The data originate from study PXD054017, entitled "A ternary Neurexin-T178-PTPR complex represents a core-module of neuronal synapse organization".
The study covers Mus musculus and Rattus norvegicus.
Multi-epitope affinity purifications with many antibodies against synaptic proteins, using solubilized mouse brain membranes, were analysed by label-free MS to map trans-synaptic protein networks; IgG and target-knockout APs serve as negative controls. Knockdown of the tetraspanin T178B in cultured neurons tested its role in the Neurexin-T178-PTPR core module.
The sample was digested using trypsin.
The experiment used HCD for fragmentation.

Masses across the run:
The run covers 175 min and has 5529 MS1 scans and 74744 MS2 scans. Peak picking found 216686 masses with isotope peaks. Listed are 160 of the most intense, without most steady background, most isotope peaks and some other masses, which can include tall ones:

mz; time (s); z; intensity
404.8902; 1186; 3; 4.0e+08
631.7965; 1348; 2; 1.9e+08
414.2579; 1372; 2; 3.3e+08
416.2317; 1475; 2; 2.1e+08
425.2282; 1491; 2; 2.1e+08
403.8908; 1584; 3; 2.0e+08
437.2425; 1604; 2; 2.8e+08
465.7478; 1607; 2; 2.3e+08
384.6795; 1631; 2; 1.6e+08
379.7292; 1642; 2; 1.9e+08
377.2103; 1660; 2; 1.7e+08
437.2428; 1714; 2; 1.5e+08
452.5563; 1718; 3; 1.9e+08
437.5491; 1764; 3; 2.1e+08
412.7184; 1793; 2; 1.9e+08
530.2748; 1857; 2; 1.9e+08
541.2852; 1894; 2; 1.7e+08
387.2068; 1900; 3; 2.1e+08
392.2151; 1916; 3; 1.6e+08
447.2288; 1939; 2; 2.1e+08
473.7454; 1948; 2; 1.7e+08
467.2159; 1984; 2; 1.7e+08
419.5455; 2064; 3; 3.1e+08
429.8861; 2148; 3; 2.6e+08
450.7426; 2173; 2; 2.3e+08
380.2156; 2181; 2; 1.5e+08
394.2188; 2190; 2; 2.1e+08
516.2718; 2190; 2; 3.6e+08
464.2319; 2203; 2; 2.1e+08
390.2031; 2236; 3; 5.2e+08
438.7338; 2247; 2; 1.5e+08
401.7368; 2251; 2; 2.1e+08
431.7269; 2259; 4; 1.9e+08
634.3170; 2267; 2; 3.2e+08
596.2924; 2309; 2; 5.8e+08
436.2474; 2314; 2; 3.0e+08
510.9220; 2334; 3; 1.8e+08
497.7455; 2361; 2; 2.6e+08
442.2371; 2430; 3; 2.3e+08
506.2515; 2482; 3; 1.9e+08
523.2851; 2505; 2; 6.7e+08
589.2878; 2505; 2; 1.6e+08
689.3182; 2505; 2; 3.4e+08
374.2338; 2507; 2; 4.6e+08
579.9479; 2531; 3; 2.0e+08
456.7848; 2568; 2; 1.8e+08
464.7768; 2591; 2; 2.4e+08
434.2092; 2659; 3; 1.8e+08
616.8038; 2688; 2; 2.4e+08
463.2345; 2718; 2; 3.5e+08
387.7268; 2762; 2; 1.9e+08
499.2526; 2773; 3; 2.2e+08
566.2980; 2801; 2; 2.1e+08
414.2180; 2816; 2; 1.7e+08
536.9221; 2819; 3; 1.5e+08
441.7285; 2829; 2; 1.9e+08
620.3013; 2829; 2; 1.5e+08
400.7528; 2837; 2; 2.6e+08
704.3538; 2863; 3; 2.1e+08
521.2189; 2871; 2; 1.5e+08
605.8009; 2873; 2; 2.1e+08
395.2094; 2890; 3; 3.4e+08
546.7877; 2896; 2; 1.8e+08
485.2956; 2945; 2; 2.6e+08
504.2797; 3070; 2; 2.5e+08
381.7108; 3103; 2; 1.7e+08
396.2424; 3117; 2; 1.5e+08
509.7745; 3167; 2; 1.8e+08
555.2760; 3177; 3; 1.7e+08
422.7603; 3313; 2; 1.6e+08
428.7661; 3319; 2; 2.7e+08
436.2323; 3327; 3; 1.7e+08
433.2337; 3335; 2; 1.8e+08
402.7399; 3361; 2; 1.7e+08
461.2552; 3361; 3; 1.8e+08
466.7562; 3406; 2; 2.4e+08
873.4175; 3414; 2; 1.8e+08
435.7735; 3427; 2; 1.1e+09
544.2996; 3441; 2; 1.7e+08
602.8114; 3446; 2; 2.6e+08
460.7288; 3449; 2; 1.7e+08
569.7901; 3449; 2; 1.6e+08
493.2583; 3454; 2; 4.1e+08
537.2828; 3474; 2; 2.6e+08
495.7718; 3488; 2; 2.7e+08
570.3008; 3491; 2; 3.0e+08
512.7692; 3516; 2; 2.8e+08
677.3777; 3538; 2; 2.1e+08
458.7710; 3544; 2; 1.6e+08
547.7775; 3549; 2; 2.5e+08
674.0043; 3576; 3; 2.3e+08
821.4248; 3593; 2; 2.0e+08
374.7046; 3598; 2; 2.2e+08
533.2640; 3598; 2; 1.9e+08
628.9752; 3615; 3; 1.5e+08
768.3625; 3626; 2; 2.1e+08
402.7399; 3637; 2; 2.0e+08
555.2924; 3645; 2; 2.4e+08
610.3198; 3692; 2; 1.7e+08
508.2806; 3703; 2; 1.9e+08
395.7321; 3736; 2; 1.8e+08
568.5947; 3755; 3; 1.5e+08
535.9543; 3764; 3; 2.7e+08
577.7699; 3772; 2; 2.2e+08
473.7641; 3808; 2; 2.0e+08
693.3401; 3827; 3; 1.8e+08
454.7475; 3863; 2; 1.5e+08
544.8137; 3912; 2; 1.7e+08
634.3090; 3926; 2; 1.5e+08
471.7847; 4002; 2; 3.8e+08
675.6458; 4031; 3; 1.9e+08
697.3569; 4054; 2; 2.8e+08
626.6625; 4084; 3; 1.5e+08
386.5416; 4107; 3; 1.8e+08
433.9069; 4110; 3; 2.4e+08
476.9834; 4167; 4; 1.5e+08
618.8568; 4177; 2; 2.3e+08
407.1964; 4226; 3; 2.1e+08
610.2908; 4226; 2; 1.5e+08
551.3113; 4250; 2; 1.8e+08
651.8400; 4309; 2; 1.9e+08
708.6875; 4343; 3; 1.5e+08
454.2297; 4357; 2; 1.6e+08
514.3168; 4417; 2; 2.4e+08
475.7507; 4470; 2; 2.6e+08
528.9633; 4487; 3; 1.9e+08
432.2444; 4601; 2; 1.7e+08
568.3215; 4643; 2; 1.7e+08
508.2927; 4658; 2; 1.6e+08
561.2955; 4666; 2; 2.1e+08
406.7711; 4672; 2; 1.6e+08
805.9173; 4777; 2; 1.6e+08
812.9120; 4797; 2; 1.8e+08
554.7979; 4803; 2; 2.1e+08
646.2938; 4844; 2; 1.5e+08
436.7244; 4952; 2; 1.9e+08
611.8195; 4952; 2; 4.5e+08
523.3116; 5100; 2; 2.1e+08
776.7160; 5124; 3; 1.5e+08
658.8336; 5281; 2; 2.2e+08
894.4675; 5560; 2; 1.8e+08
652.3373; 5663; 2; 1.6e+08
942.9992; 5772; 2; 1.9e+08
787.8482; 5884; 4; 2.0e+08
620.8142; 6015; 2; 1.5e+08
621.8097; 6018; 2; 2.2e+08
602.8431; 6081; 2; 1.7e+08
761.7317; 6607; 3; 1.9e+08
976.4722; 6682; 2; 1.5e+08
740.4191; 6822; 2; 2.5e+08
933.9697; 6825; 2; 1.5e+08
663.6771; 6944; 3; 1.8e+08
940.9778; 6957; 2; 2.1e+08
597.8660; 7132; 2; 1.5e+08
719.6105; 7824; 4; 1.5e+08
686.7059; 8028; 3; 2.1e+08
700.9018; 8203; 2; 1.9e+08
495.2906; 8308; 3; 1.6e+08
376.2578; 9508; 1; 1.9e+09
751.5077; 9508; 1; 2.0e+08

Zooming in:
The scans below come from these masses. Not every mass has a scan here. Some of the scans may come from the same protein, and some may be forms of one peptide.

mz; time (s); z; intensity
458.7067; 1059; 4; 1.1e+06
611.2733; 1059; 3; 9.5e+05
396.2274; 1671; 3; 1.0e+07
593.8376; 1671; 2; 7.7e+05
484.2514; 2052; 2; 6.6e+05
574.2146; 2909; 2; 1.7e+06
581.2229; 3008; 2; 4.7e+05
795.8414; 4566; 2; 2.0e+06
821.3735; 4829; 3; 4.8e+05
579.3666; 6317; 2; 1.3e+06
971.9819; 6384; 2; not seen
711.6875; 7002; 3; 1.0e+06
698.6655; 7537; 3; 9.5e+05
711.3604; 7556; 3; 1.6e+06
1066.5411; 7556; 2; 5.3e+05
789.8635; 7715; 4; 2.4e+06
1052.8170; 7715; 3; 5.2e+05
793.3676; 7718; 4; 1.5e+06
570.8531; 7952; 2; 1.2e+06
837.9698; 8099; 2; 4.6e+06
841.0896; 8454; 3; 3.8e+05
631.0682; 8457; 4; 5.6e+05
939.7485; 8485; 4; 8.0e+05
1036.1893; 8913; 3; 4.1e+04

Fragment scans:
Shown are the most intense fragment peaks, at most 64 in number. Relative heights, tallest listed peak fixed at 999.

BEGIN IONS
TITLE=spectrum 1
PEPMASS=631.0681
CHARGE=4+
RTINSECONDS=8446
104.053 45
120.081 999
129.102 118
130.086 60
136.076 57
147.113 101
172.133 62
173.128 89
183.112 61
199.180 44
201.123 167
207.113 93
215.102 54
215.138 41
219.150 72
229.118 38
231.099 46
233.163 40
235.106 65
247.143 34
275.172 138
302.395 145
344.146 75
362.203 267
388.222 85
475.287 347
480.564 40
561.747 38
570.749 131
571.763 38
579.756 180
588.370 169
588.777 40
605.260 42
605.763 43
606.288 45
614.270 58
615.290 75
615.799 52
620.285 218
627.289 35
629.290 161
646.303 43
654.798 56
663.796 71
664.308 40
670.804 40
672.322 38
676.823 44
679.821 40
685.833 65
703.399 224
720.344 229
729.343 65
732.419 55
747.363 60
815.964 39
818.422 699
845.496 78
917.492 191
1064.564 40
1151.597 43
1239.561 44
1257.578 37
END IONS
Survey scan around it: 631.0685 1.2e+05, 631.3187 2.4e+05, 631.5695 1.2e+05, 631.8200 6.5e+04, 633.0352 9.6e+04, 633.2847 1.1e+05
Ion assignments: 104.053 [immonium M]; 120.081 [immonium F]; 129.102 [y1-H2O+]; 130.086 [y1-NH3+]; 147.113 [y1+]; 201.123 [y2-NH3+]; 207.113 [internal SF-CO]; 215.102 [internal VD]; 219.150 [internal FV-CO]; 229.118 [internal VE]; 231.099 [internal ET]; 235.106 [internal SF]; 247.143 [internal FV]; 275.172 [y3+]; 344.146 [internal DDI]; 362.203 [y4+]; 475.287 [y5+]; 570.749 [b10-H2O++]; 579.756 [b10++]; 588.370 [y6+]; 620.285 [b11-H2O++]; 629.290 [b11++]; 676.823 [b12-H2O++]; 685.833 [b12++]; 703.399 [y7+]; 720.344 [b13-H2O++]; 729.343 [b13++]; 818.422 [y8+]; 917.492 [y9+]; 1064.564 [y10+]; 1151.597 [y11+]; 1239.561 [b11-H2O+]; 1257.578 [b11+]
Assignment: MDHSKVETETVLSFVDDIISGAK
Assignment confidence: confident, 99%
Source protein: Astrotactin-1 (Astn1, Q61137)

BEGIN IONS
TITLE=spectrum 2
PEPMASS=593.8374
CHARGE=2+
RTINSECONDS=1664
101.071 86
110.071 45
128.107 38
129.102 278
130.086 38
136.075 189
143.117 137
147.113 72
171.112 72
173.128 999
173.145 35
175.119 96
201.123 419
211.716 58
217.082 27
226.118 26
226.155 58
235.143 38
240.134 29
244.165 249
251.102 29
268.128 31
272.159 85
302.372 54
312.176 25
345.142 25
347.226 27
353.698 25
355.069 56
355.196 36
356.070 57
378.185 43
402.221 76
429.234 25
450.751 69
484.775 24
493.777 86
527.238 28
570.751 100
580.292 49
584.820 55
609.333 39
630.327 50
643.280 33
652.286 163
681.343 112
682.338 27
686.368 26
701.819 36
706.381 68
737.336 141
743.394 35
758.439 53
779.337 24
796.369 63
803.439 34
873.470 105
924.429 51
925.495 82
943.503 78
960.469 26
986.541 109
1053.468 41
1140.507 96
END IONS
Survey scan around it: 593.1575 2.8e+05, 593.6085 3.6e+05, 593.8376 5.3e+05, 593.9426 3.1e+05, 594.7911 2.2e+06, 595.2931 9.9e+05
Ion assignments: 129.102 [y1-H2O+]; 130.086 [y1-NH3+]; 147.113 [y1+]; 173.128 [a2+]; 201.123 [b2+]; 226.155 [y2-H2O+]; 244.165 [y2+]; 355.196 [y3-H2O+]; 429.234 [b4+]; 484.775 [y8-H2O++]; 493.777 [y8++]; 584.820 [precursor-H2O++]; 686.368 [b6+]; 758.439 [y6+]; 873.470 [y7+]; 925.495 [b8-H2O+]; 943.503 [b8+]; 986.541 [y8+]
Assignment: SLIDKEKEPK
Assignment confidence: confident, 99%
Source protein: Versican core protein (Vcan, Q62059)

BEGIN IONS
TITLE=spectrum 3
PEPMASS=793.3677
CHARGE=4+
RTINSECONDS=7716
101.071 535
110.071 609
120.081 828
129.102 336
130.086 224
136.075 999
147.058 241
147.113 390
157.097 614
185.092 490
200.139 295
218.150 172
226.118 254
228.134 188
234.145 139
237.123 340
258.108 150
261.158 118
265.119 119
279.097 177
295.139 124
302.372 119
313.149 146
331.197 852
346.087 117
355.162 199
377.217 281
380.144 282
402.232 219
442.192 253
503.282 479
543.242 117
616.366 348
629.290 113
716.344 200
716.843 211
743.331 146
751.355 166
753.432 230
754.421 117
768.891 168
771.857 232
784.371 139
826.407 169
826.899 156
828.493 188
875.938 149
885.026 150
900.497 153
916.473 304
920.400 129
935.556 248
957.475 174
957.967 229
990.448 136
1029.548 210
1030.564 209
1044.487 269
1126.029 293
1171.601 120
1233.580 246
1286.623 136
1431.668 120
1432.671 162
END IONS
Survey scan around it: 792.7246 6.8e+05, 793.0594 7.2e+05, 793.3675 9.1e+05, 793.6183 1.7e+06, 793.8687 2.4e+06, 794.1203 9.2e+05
Ion assignments: 101.071 [immonium Q]; 110.071 [immonium H]; 120.081 [immonium F]; 129.102 [y1-H2O+]; 130.086 [y1-NH3+]; 136.075 [immonium Y]; 147.113 [y1+]; 157.097 [a2+]; 185.092 [b2+]; 226.118 [internal PQ]; 234.145 [y2+]; 237.123 [internal TY-CO]; 258.108 [internal QE]; 265.119 [internal TY]; 279.097 [internal YD]; 295.139 [b3-H2O+]; 313.149 [b3+]; 331.197 [y3+]; 355.162 [internal PQE]; 377.217 [y7++]; 380.144 [internal TYD]; 402.232 [y4+]; 442.192 [b4+]; 503.282 [y5+]; 543.242 [b5+]; 616.366 [y6+]; 753.432 [y7+]; 768.891 [y14++]; 826.407 [y15++]; 826.899 [y15++ iso1]; 875.938 [y16++]; 900.497 [y8+]; 920.400 [b8+]; 957.475 [y17++]; 957.967 [y17++ iso1]; 1044.487 [y18++]; 1126.029 [y19++]; 1171.601 [y11+]; 1286.623 [y12+]
Assignment: SPQETYDVYC(+71.04)YVDHLDGDVFHITAPSK
Assignment confidence: fairly confident, 90%
Source protein: Versican core protein (Vcan, Q62059)

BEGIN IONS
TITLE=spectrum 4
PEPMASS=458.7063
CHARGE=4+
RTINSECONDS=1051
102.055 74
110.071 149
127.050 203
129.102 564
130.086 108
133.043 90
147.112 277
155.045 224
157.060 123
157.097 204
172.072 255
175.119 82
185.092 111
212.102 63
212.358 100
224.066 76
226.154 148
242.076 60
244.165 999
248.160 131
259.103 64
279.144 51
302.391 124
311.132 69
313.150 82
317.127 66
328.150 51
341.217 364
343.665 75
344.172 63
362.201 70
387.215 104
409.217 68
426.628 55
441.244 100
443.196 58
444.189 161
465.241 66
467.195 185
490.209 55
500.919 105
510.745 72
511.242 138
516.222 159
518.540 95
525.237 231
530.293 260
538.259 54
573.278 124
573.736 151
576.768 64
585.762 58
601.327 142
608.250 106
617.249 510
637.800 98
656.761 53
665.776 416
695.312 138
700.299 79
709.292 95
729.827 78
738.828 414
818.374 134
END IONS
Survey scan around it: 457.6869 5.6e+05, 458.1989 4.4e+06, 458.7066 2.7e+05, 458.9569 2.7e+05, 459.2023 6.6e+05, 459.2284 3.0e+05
Ion assignments: 102.055 [immonium E]; 129.102 [y1-H2O+]; 130.086 [y1-NH3+]; 147.112 [y1+]; 155.045 [b2-NH3+]; 172.072 [b2+]; 226.154 [y2-H2O+]; 242.076 [b3-NH3+]; 244.165 [y2+]; 259.103 [b3+]; 465.241 [y7++]; 525.237 [y13+++]; 573.278 [y9++]; 637.800 [y10++]; 695.312 [y11++]; 729.827 [y12-H2O++]; 738.828 [y12++]
Assignment: GNSPSDESEERERDPK
Assignment confidence: confident, 99%
Source protein: Astrotactin-1 (Astn1, Q61137)

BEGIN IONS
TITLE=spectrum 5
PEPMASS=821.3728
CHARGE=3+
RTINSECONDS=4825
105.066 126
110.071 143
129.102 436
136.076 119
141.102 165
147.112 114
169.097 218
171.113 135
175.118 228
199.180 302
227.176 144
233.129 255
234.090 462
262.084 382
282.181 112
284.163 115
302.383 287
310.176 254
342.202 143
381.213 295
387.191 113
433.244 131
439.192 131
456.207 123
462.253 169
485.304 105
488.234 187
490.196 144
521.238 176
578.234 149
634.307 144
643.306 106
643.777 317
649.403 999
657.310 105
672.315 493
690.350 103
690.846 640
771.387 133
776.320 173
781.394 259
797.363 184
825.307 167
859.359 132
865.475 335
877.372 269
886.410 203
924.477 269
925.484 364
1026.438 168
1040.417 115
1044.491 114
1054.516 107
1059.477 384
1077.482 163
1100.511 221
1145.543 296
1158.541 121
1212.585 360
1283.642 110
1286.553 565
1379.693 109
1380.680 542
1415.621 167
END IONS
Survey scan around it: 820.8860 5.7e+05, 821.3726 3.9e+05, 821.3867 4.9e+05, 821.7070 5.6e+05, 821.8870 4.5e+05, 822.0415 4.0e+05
Ion assignments: 136.076 [immonium Y]; 284.163 [internal SVP]; 439.192 [b7++]; 462.253 [y4+]; 490.196 [internal PYND]; 634.307 [y6+]; 643.777 [y11++]; 776.320 [b6+]; 797.363 [y7+]; 859.359 [b7-H2O+]; 877.372 [b7+]; 1026.438 [y9+]; 1059.477 [b9-H2O+]; 1077.482 [b9+]; 1158.541 [b10-H2O+]; 1286.553 [y11+]
Assignment: KTC(+57.02)EEQTLSVPYNDYGDSKDI
Assignment confidence: fairly confident, 90%
Source protein: Astrotactin-1 (Astn1, Q61137)

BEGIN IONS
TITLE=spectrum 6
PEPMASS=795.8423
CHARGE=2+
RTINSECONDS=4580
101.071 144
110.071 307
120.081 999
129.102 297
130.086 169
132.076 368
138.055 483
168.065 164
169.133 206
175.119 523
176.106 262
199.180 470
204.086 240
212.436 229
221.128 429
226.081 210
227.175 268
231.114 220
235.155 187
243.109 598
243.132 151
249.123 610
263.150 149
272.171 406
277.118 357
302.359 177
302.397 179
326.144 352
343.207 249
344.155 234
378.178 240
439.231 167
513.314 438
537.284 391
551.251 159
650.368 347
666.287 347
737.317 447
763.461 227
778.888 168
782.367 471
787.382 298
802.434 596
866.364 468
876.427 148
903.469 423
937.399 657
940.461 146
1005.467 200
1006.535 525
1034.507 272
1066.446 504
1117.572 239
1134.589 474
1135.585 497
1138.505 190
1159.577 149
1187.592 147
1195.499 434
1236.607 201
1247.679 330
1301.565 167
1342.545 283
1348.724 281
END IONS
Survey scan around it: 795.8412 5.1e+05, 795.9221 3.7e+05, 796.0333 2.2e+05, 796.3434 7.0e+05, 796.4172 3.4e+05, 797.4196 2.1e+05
Ion assignments: 120.081 [immonium F]; 175.119 [y1+]; 221.128 [a2+]; 231.114 [b2-H2O+]; 249.123 [b2+]; 378.178 [b3-H2O+]; 666.287 [y5+]; 737.317 [y6+]; 866.364 [y7+]; 937.399 [y8+]; 1066.446 [y9+]; 1195.499 [y10+]; 1342.545 [y11+]
Assignment: FTFEEAEAEC(+71.04)TSR
Assignment confidence: leaning, 70%
Close rivals: none of these [doubtful, 30%]
Source protein: Versican core protein (Vcan, Q62059), if the peptide is right

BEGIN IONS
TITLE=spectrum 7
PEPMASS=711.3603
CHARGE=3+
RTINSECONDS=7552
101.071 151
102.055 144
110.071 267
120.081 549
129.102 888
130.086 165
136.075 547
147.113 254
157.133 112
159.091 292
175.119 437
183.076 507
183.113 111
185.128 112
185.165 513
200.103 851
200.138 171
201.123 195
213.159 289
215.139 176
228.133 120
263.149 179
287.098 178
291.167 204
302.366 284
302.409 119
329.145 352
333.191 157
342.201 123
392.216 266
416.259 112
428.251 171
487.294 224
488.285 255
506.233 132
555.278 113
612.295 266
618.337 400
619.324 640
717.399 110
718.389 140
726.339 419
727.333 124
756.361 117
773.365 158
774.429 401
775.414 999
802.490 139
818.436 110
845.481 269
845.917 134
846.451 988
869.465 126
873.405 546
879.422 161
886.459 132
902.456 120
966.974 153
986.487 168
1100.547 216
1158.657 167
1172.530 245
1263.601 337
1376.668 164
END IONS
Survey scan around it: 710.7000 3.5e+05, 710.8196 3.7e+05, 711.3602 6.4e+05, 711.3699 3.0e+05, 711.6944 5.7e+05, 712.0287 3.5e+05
Ion assignments: 101.071 [immonium Q]; 102.055 [immonium E]; 120.081 [immonium F]; 129.102 [y1-H2O+]; 130.086 [y1-NH3+]; 136.075 [immonium Y]; 147.113 [y1+]; 183.076 [b2-NH3+]; 200.103 [b2+]; 291.167 [y3+]; 329.145 [b3+]; 392.216 [y4+]; 428.251 [internal IADK]; 555.278 [y5+]; 612.295 [y6+]; 726.339 [y7+]; 727.333 [y7+ iso1]; 845.917 [y15++]; 869.465 [b8+]; 873.405 [y8+]; 902.456 [y16++]; 966.974 [y17++]; 986.487 [y9+]; 1100.547 [y10+]; 1263.601 [y11+]; 1376.668 [y12+]
Assignment: AQEIADKIYNLFNGYTSGK
Assignment confidence: confident, 99%
Source protein: Astrotactin-1 (Astn1, Q61137)

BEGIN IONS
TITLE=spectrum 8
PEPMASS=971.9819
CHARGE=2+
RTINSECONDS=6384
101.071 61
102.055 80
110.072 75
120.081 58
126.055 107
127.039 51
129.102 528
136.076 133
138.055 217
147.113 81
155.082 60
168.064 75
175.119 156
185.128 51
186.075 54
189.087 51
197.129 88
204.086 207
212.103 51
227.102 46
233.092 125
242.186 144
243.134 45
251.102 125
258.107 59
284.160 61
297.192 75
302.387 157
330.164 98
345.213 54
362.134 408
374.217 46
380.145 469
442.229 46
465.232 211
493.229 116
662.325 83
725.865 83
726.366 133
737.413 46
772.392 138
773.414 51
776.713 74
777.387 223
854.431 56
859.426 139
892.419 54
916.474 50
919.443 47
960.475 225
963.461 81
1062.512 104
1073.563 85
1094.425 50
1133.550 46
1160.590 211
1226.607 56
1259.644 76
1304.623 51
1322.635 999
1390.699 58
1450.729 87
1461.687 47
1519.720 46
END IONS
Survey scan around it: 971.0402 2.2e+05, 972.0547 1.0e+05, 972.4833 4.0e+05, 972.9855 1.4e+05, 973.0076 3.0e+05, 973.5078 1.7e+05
Ion assignments: 102.055 [immonium E]; 136.076 [immonium Y]; 175.119 [y1+]; 233.092 [b2-H2O+]; 242.186 [internal IK]; 243.134 [internal EI]; 251.102 [b2+]; 330.164 [internal SEI]; 362.134 [b3-H2O+]; 380.145 [b3+]; 465.232 [a4+]; 493.229 [b4+]; 725.865 [y12++]; 726.366 [y12++ iso1]; 777.387 [y6+]; 892.419 [y7+]; 963.461 [precursor-NH3++]; 1062.512 [y9+]; 1304.623 [y11-H2O+]; 1322.635 [y11+]; 1450.729 [y12+]
Assignment: YSEIKPYGLDWSELSR
Assignment confidence: confident, 99%
Source protein: Astrotactin-1 (Astn1, Q61137)

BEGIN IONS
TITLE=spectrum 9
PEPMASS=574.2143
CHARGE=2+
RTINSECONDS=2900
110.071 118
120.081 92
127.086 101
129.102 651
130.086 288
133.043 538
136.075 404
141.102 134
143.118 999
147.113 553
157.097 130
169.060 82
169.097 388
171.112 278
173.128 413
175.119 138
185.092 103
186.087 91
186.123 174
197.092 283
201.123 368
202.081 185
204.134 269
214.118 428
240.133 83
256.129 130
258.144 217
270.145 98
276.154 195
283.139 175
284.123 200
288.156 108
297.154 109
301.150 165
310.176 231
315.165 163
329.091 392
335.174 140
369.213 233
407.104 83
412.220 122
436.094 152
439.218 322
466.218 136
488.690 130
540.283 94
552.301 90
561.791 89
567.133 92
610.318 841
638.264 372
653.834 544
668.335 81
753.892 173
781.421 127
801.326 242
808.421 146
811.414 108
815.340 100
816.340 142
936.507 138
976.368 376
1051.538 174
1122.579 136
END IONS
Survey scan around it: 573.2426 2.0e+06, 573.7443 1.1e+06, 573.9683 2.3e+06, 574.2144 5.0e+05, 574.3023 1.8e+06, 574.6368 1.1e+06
Ion assignments: 129.102 [y1-H2O+]; 130.086 [y1-NH3+]; 133.043 [immonium C(cam)]; 136.075 [immonium Y]; 147.113 [y1+]; 169.060 [b2-H2O+]; 186.123 [y2-H2O+]; 204.134 [y2+]; 329.091 [b3-H2O+]; 335.174 [y3+]; 466.218 [y4+]; 638.264 [y6+]; 801.326 [y7+]
Assignment: EGC(+57.02)YGDMMGK
Assignment confidence: confident, 99%
Source protein: Versican core protein (Vcan, Q62059)

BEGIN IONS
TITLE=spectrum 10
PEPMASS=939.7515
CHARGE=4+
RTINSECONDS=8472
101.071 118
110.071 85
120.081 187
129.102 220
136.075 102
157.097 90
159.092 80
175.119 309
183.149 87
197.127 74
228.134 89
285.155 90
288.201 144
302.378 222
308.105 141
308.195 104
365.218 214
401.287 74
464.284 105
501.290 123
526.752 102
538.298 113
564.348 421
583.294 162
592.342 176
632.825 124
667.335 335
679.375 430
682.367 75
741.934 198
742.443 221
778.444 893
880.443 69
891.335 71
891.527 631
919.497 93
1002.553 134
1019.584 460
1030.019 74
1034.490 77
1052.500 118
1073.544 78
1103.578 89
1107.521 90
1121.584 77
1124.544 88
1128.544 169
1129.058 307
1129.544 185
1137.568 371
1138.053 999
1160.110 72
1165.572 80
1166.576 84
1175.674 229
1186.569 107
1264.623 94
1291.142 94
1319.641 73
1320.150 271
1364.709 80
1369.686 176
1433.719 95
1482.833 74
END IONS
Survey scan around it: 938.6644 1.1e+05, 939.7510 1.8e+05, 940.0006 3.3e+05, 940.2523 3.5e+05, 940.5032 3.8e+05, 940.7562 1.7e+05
Ion assignments: 101.071 [immonium Q]; 110.071 [immonium H]; 129.102 [internal GV-CO]; 136.075 [immonium Y]; 157.097 [internal GV]; 159.092 [immonium W]; 175.119 [y1+]; 228.134 [internal NL]; 285.155 [internal GVQ]; 288.201 [y2+]; 308.195 [internal PPI]; 365.218 [internal PPIG]; 401.287 [y3+]; 464.284 [internal PPIGV]; 501.290 [y8-H2O++]; 526.752 [b10++]; 538.298 [b5+]; 564.348 [y4+]; 583.294 [b11++]; 592.342 [internal PPIGVQ]; 632.825 [b12++]; 667.335 [b6+]; 679.375 [y5+]; 682.367 [b13++]; 741.934 [y13++]; 742.443 [y13++ iso1]; 778.444 [y6+]; 891.527 [y7+]; 1002.553 [y8-NH3+]; 1019.584 [y8+]; 1034.490 [b10-H2O+]; 1052.500 [b10+]; 1073.544 [y28+++]; 1128.544 [b20-H2O++]; 1129.058 [b20-H2O++ iso1]; 1129.544 [b20-H2O++ iso2]; 1137.568 [b20++]; 1165.572 [b11+]; 1166.576 [b11+ iso1]; 1175.674 [y10+]; 1291.142 [b23++]; 1319.641 [b24++]
Assignment: LSTVHEPSSNLVVLEWEHSEPPIGVQIVDYLIR
Assignment confidence: confident, 99%
Source protein: Astrotactin-1 (Astn1, Q61137)

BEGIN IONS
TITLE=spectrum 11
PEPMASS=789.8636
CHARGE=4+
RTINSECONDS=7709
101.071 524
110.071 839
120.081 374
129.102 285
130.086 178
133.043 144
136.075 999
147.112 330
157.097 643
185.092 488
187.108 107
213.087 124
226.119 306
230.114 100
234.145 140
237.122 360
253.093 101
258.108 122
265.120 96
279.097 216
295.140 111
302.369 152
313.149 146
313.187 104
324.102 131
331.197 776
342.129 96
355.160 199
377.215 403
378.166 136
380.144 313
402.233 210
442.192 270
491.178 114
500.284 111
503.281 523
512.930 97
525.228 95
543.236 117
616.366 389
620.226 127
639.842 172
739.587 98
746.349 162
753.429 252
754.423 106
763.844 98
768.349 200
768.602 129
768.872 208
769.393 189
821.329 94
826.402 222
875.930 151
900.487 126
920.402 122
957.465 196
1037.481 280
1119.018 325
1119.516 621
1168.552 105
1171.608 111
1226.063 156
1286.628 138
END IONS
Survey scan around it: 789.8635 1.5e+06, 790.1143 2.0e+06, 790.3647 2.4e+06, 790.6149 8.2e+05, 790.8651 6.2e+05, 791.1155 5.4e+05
Compared with scan 3, the neutral mass is about 14.02 Da lighter. Recurring here: that scan's y7+, y7++, y8+, y11+, y12+, y15++, y16++ and y17++. Shifted by that mass, divided by the ion's charge: scan 3's y18++ to 1037.481, y19++ to 1119.018.
Ion assignments: 101.071 [immonium Q]; 110.071 [immonium H]; 120.081 [immonium F]; 129.102 [y1-H2O+]; 130.086 [y1-NH3+]; 133.043 [immonium C(cam)]; 136.075 [immonium Y]; 147.112 [y1+]; 157.097 [a2+]; 185.092 [b2+]; 226.119 [internal PQ]; 230.114 [internal QE-CO]; 234.145 [y2+]; 237.122 [internal TY-CO]; 253.093 [internal DH]; 258.108 [internal QE]; 265.120 [internal TY]; 279.097 [internal YD]; 295.140 [b3-H2O+]; 313.149 [b3+]; 313.187 [y3-H2O+]; 324.102 [internal YC(+57.02)]; 331.197 [y3+]; 355.160 [internal PQE]; 377.215 [y7++]; 378.166 [internal YDV]; 380.144 [internal TYD]; 402.233 [y4+]; 442.192 [b4+]; 500.284 [y9++]; 503.281 [y5+]; 512.930 [y14+++]; 525.228 [b5-H2O+]; 543.236 [b5+]; 616.366 [y6+]; 746.349 [y19+++]; 753.429 [y7+]; 754.423 [y7+ iso1]; 821.329 [b7+]; 826.402 [y15++]; 875.930 [y16++]; 900.487 [y8+]; 920.402 [b8+]; 957.465 [y17++]; 1037.481 [y18++]; 1119.018 [y19++]; 1119.516 [y19++ iso1]; 1168.552 [y20++]; 1171.608 [y11+]; 1226.063 [y21++]; 1286.628 [y12+]
Assignment: SPQETYDVYC(+57.02)YVDHLDGDVFHITAPSK
Assignment confidence: confident, 99%
Source protein: Versican core protein (Vcan, Q62059)

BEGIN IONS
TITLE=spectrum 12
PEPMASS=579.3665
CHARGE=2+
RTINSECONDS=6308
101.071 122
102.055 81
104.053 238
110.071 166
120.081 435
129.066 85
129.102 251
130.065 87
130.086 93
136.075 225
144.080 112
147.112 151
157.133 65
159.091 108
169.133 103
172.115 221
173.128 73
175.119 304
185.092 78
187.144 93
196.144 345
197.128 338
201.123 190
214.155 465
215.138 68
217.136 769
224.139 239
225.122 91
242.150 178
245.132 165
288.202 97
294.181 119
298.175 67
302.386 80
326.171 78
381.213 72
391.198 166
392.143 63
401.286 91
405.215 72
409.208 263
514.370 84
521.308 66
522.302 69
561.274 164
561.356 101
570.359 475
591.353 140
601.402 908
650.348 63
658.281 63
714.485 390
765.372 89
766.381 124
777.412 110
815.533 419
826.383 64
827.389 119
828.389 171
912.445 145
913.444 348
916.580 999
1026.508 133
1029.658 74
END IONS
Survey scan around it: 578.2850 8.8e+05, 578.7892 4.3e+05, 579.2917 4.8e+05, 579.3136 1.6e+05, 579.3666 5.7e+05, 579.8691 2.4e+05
Ion assignments: 101.071 [a1+]; 173.128 [internal IS-CO]; 175.119 [y1+]; 187.144 [internal LT-CO]; 197.128 [internal LT-H2O]; 201.123 [internal IS]; 214.155 [a2+]; 215.138 [internal LT]; 224.139 [b2-H2O+]; 225.122 [b2-NH3+]; 242.150 [b2+]; 288.202 [y2+]; 326.171 [b3-NH3+]; 401.286 [y3+]; 514.370 [y4+]; 570.359 [precursor-H2O++]; 601.402 [y5+]; 714.485 [y6+]; 815.533 [y7+]; 916.580 [y8+]; 1029.658 [y9+]
Assignment: QLTTISLIIR
Assignment confidence: confident, 99%
Source protein: Astrotactin-1 (Astn1, Q61137)

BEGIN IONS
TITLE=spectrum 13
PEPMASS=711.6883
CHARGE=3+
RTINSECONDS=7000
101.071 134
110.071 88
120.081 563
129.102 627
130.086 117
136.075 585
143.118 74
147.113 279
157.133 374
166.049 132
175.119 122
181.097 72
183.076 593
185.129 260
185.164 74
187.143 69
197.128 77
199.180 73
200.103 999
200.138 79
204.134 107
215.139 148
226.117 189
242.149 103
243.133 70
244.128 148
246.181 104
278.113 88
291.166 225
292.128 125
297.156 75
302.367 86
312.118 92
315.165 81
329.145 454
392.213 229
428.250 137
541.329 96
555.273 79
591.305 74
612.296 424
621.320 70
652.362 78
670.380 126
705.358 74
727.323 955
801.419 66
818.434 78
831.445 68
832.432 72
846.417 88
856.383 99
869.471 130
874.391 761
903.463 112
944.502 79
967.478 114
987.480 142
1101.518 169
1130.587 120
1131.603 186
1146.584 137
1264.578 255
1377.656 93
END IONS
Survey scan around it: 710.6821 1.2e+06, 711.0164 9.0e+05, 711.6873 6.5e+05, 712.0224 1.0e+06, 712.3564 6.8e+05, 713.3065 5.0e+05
Compared with scan 7, this peptide measures about 0.98 Da heavier. Recurring here: that scan's b2+, b3+, b8+, y1+, y3+, y4+, y5+ and y6+. Moved by the same mass: scan 7's y7+ to 727.323, y8+ to 874.391, y9+ to 987.480, y10+ to 1101.518, y11+ to 1264.578.
Ion assignments: 101.071 [immonium Q]; 120.081 [immonium F]; 129.102 [y1-H2O+]; 130.086 [y1-NH3+]; 136.075 [immonium Y]; 147.113 [y1+]; 157.133 [internal IA-CO]; 183.076 [b2-NH3+]; 185.129 [internal IA]; 200.103 [b2+]; 204.134 [y2+]; 215.139 [internal EI-CO]; 243.133 [internal EI]; 244.128 [internal DK]; 278.113 [internal YN]; 291.166 [y3+]; 312.118 [b3-NH3+]; 315.165 [internal ADK]; 329.145 [b3+]; 392.213 [y4+]; 428.250 [internal IADK]; 555.273 [y5+]; 612.296 [y6+]; 621.320 [b11-H2O++]; 727.323 [y7+]; 846.417 [y15++]; 856.383 [y8-H2O+]; 869.471 [b8+]; 874.391 [y8+]; 967.478 [y17++]; 987.480 [y9+]; 1101.518 [y10+]; 1146.584 [b10+]; 1264.578 [y11+]; 1377.656 [y12+]
Assignment: AQEIADKIYNLFN(+0.98)GYTSGK
Assignment confidence: confident, 99%
Source protein: Astrotactin-1 (Astn1, Q61137)

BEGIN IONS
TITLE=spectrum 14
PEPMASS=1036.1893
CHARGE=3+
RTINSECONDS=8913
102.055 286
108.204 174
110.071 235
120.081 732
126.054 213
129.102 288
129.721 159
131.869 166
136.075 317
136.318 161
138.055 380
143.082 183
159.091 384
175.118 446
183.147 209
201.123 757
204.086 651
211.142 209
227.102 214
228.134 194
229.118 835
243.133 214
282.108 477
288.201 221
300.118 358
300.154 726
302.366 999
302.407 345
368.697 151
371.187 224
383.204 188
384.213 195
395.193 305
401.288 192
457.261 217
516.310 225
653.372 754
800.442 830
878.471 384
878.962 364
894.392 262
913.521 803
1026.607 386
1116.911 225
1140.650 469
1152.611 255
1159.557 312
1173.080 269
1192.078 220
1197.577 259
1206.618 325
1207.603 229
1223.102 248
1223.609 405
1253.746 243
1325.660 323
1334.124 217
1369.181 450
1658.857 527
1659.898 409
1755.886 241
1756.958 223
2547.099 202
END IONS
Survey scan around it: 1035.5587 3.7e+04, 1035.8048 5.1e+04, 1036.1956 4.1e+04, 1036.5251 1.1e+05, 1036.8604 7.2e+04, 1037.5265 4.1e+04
Ion assignments: 102.055 [immonium E]; 110.071 [immonium H]; 120.081 [immonium F]; 143.082 [internal AA]; 175.118 [y1+]; 201.123 [a2+]; 227.102 [internal PE]; 228.134 [internal LN]; 229.118 [b2+]; 288.201 [y2+]; 300.154 [b3+]; 371.187 [b4+]; 401.288 [y3+]; 457.261 [y7++]; 516.310 [y4+]; 653.372 [y5+]; 800.442 [y6+]; 878.471 [y14++]; 878.962 [y14++ iso1]; 913.521 [y7+]; 1026.607 [y8+]; 1140.650 [y9+]; 1223.102 [y20++]; 1223.609 [y20++ iso1]; 1253.746 [y10+]; 1658.857 [y13+]; 1755.886 [y14+]
Assignment: VEAASGFTSEEKDPEEFLNILFHDILR
Assignment confidence: confident, 99%
Source protein: Ubiquitin carboxyl-terminal hydrolase CYLD (Cyld, Q80TQ2)

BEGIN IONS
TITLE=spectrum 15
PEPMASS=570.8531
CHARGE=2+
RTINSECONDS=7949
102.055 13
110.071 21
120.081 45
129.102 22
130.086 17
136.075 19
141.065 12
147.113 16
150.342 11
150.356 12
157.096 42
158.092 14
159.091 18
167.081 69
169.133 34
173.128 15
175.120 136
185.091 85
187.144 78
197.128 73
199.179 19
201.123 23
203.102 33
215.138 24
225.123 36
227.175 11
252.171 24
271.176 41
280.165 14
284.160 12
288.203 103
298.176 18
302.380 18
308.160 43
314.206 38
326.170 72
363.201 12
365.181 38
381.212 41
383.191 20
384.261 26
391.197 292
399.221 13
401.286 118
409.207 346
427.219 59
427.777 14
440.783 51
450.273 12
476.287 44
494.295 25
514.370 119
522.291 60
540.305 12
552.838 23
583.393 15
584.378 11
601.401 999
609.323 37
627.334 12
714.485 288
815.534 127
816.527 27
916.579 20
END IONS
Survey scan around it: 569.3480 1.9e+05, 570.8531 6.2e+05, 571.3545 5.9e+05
Relative to scan 12, this peptide measures about 17.03 Da lighter. Recurring here: that scan's y1+, y2+, y3+, y4+, y5+, y6+, y7+ and y8+. Moved by the same mass: that scan's b2+ to 225.123.
Ion assignments: 158.092 [y1-NH3+]; 173.128 [internal IS-CO]; 175.120 [y1+]; 185.091 [internal TT-H2O]; 187.144 [internal LT-CO]; 197.128 [a2+]; 199.179 [internal LI-CO]; 201.123 [internal IS]; 203.102 [internal TT]; 215.138 [internal LT]; 225.123 [b2+]; 227.175 [internal LI]; 271.176 [y2-NH3+]; 288.203 [y2+]; 298.176 [a3+]; 308.160 [b3-H2O+]; 314.206 [internal ISL]; 326.170 [b3+]; 384.261 [y3-NH3+]; 399.221 [a4+]; 401.286 [y3+]; 409.207 [b4-H2O+]; 427.219 [b4+]; 514.370 [y4+]; 522.291 [b5-H2O+]; 540.305 [b5+]; 583.393 [y5-H2O+]; 584.378 [y5-NH3+]; 601.401 [y5+]; 609.323 [b6-H2O+]; 627.334 [b6+]; 714.485 [y6+]; 815.534 [y7+]; 816.527 [y7+ iso1]; 916.579 [y8+]
Assignment: (-17.03)-QLTTISLIIR
Assignment confidence: confident, 99%
Source protein: Astrotactin-1 (Astn1, Q61137)

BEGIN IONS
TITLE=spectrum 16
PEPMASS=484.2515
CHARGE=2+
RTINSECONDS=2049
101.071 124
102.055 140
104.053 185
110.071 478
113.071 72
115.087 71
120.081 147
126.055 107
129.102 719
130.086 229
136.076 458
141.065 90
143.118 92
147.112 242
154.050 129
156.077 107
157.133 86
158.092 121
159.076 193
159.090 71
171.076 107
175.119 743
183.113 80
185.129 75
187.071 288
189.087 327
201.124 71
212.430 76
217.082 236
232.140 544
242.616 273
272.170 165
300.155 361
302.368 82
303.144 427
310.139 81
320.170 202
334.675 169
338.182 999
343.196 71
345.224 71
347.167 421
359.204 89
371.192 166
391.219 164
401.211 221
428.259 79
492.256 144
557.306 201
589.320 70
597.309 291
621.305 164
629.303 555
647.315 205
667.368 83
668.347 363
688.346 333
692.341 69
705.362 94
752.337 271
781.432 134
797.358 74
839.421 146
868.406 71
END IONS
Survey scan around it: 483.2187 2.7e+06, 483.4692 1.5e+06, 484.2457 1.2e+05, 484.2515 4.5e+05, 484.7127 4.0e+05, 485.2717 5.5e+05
Ion assignments: 102.055 [a1+]; 110.071 [immonium H]; 158.092 [y1-NH3+]; 159.076 [a2+]; 175.119 [y1+]; 187.071 [b2+]; 300.155 [b3+]; 334.675 [y6++]; 343.196 [a4+]; 347.167 [y3+]; 371.192 [b4+]; 391.219 [y7++]; 597.309 [y5+]; 668.347 [y6+]; 781.432 [y7+]
Assignment: (+27.99)-TGIAHIGDR
Assignment confidence: tentative, 60%
Close rivals: (+27.99)-TGAIHIGDR [doubtful, 10%]; none of these [doubtful, 30%]

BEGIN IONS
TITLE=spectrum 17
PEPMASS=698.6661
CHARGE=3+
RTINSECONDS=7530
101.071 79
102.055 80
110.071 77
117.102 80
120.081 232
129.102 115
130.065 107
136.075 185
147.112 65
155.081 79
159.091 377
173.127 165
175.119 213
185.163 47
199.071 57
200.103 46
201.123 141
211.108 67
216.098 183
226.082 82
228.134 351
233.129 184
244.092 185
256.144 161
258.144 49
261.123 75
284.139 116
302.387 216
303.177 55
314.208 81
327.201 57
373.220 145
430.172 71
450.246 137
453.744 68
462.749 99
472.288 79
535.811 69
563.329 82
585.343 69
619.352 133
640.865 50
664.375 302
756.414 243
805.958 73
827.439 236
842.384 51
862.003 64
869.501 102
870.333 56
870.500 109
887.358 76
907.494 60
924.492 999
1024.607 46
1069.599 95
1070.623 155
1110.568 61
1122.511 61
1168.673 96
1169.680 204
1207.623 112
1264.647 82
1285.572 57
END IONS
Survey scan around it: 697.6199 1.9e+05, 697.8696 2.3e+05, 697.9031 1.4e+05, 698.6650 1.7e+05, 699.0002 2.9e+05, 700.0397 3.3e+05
Ion assignments: 101.071 [immonium Q]; 102.055 [immonium E]; 120.081 [immonium F]; 136.075 [immonium Y]; 155.081 [internal GP]; 159.091 [immonium W]; 175.119 [y1+]; 216.098 [a2+]; 226.082 [b2-H2O+]; 233.129 [internal PY-CO]; 244.092 [b2+]; 256.144 [internal PW-CO]; 261.123 [internal PY]; 284.139 [internal PW]; 303.177 [y2+]; 430.172 [b3+]; 450.246 [y3+]; 453.744 [y7-H2O++]; 462.749 [y7++]; 563.329 [y4+]; 664.375 [y5+]; 827.439 [y6+]; 870.333 [b8-NH3+]; 887.358 [b8+]; 924.492 [y7+]; 1110.568 [y8+]; 1207.623 [y9+]; 1264.647 [y10+]
Assignment: NEWGTNQGPWPYTIFQR
Assignment confidence: confident, 99%
Source protein: Astrotactin-1 (Astn1, Q61137)

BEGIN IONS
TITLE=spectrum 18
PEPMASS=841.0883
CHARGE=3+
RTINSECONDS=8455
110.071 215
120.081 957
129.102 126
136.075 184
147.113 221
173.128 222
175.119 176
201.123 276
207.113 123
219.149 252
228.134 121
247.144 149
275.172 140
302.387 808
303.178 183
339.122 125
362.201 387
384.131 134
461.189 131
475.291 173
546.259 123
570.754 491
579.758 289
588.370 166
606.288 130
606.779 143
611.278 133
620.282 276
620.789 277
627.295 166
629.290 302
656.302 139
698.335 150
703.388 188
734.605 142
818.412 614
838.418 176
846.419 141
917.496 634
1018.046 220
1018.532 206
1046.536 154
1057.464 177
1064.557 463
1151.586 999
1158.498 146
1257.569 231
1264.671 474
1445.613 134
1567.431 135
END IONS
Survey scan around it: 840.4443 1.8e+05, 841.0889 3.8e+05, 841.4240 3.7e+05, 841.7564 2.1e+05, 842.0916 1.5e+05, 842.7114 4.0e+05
Same neutral mass as scan 1, in a different charge state and at about the same time. The peaks in common include scan 1's y4+, y5+, y6+, y7+, y8+, y9+, y10+ and y11+.
Ion assignments: 110.071 [immonium H]; 120.081 [immonium F]; 129.102 [y1-H2O+]; 147.113 [y1+]; 201.123 [y2-NH3+]; 219.149 [internal FV-CO]; 247.144 [internal FV]; 275.172 [y3+]; 362.201 [y4+]; 384.131 [b3+]; 461.189 [internal ETET]; 475.291 [y5+]; 570.754 [b10-H2O++]; 579.758 [b10++]; 588.370 [y6+]; 620.282 [b11-H2O++]; 620.789 [b11-NH3++]; 629.290 [b11++]; 698.335 [b6+]; 703.388 [y7+]; 818.412 [y8+]; 917.496 [y9+]; 1046.536 [y10-H2O+]; 1057.464 [b9+]; 1064.557 [y10+]; 1151.586 [y11+]; 1158.498 [b10+]; 1257.569 [b11+]; 1264.671 [y12+]
Assignment: MDHSKVETETVLSFVDDIISGAK
Assignment confidence: confident, 99%
Source protein: Astrotactin-1 (Astn1, Q61137)

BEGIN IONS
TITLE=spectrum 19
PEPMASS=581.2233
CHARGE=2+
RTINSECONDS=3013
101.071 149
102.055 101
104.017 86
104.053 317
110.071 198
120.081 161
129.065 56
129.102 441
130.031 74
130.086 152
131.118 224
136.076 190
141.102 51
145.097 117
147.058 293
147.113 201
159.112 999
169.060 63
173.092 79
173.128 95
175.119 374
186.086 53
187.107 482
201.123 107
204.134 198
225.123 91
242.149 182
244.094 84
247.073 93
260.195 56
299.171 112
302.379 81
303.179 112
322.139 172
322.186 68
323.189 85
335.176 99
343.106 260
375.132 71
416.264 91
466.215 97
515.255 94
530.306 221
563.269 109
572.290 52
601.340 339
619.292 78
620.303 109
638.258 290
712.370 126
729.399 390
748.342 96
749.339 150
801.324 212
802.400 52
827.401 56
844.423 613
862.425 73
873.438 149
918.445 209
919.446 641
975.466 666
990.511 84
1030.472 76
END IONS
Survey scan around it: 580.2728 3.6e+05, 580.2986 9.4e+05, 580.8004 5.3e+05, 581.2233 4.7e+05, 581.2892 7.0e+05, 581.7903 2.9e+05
Relative to scan 9, this peptide measures about 14.02 Da heavier. Recurring here: scan 9's y1+, y2+, y3+, y4+, y6+ and y7+.
Ion assignments: 102.055 [a1+]; 104.053 [immonium M]; 129.102 [y1-H2O+]; 130.086 [y1-NH3+]; 136.076 [immonium Y]; 147.113 [y1+]; 169.060 [b2-H2O+]; 187.107 [y2-NH3+]; 204.134 [y2+]; 335.176 [y3+]; 343.106 [b3-H2O+]; 466.215 [y4+]; 638.258 [y6+]; 801.324 [y7+]
Assignment: EGC(+71.04)YGDMMGK
Assignment confidence: leaning, 75%
Close rivals: none of these [doubtful, 25%]
Source protein: Versican core protein (Vcan, Q62059), if the peptide is right

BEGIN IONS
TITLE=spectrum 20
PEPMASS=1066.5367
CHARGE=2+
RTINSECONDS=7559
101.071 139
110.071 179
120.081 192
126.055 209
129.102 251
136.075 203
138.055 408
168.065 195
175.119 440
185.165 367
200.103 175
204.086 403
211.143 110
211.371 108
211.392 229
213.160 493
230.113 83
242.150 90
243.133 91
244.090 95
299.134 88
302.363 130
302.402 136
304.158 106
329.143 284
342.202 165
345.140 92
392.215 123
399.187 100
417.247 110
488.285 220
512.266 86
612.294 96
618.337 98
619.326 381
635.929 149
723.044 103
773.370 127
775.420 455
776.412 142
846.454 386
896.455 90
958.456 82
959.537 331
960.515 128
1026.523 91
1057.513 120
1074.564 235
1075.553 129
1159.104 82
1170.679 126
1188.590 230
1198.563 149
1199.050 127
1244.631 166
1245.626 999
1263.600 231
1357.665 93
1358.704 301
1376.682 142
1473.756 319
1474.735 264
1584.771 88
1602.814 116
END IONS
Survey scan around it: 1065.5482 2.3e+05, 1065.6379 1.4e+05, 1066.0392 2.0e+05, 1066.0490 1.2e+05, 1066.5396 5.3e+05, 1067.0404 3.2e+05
The same neutral mass as scan 7, in a different charge state and at about the same time. Recurring here: that scan's b2+, b3+, y4+, y6+, y11+ and y12+.
Ion assignments: 101.071 [immonium Q]; 120.081 [immonium F]; 129.102 [y1-H2O+]; 136.075 [immonium Y]; 200.103 [b2+]; 329.143 [b3+]; 392.215 [y4+]; 612.294 [y6+]; 1263.600 [y11+]; 1376.682 [y12+]
Assignment: AQEIADKIYNLFNGYTSGK
Assignment confidence: fairly confident, 90%
Source protein: Astrotactin-1 (Astn1, Q61137)

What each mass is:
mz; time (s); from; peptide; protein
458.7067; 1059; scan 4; GNSPSDESEERERDPK; Astn1
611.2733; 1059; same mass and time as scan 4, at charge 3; GNSPSDESEERERDPK; Astn1
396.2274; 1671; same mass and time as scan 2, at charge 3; SLIDKEKEPK; Vcan
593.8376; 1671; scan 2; SLIDKEKEPK; Vcan
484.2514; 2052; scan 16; (+27.99)-TGIAHIGDR (uncertain); -
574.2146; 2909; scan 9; EGC(+57.02)YGDMMGK; Vcan
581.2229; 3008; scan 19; EGC(+71.04)YGDMMGK (uncertain); Vcan, if the peptide is right
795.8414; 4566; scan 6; FTFEEAEAEC(+71.04)TSR (uncertain); Vcan, if the peptide is right
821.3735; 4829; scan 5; KTC(+57.02)EEQTLSVPYNDYGDSKDI; Astn1
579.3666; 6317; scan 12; QLTTISLIIR; Astn1
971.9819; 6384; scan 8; YSEIKPYGLDWSELSR; Astn1
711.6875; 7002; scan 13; AQEIADKIYNLFN(+0.98)GYTSGK; Astn1
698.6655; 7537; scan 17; NEWGTNQGPWPYTIFQR; Astn1
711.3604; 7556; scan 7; AQEIADKIYNLFNGYTSGK; Astn1
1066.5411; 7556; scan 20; AQEIADKIYNLFNGYTSGK; Astn1
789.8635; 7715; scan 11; SPQETYDVYC(+57.02)YVDHLDGDVFHITAPSK; Vcan
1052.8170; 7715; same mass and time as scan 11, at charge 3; SPQETYDVYC(+57.02)YVDHLDGDVFHITAPSK; Vcan
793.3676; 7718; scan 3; SPQETYDVYC(+71.04)YVDHLDGDVFHITAPSK; Vcan
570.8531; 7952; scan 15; (-17.03)-QLTTISLIIR; Astn1
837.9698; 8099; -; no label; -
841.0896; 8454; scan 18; MDHSKVETETVLSFVDDIISGAK; Astn1
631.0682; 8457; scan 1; MDHSKVETETVLSFVDDIISGAK; Astn1
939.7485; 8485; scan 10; LSTVHEPSSNLVVLEWEHSEPPIGVQIVDYLIR; Astn1
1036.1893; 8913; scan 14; VEAASGFTSEEKDPEEFLNILFHDILR; Cyld

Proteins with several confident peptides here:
- Scans 1, 4, 5, 7, 8, 10, 12, 13, 15, 17, 18 and 20: 8 peptides of Astrotactin-1 (Astn1, Q61137). These scans cover residues 509-525, 899-914, 1036-1068, 1076-1098, 1111-1120, 1161-1179, 1263-1278 and 1282-1302 of its 1302 residues.
- Scans 2, 3, 9 and 11: 3 peptides of Versican core protein (Vcan, Q62059). These scans cover residues 215-224, 234-260 and 618-627 of its 3357 residues. Scans 6 and 19 may belong here too.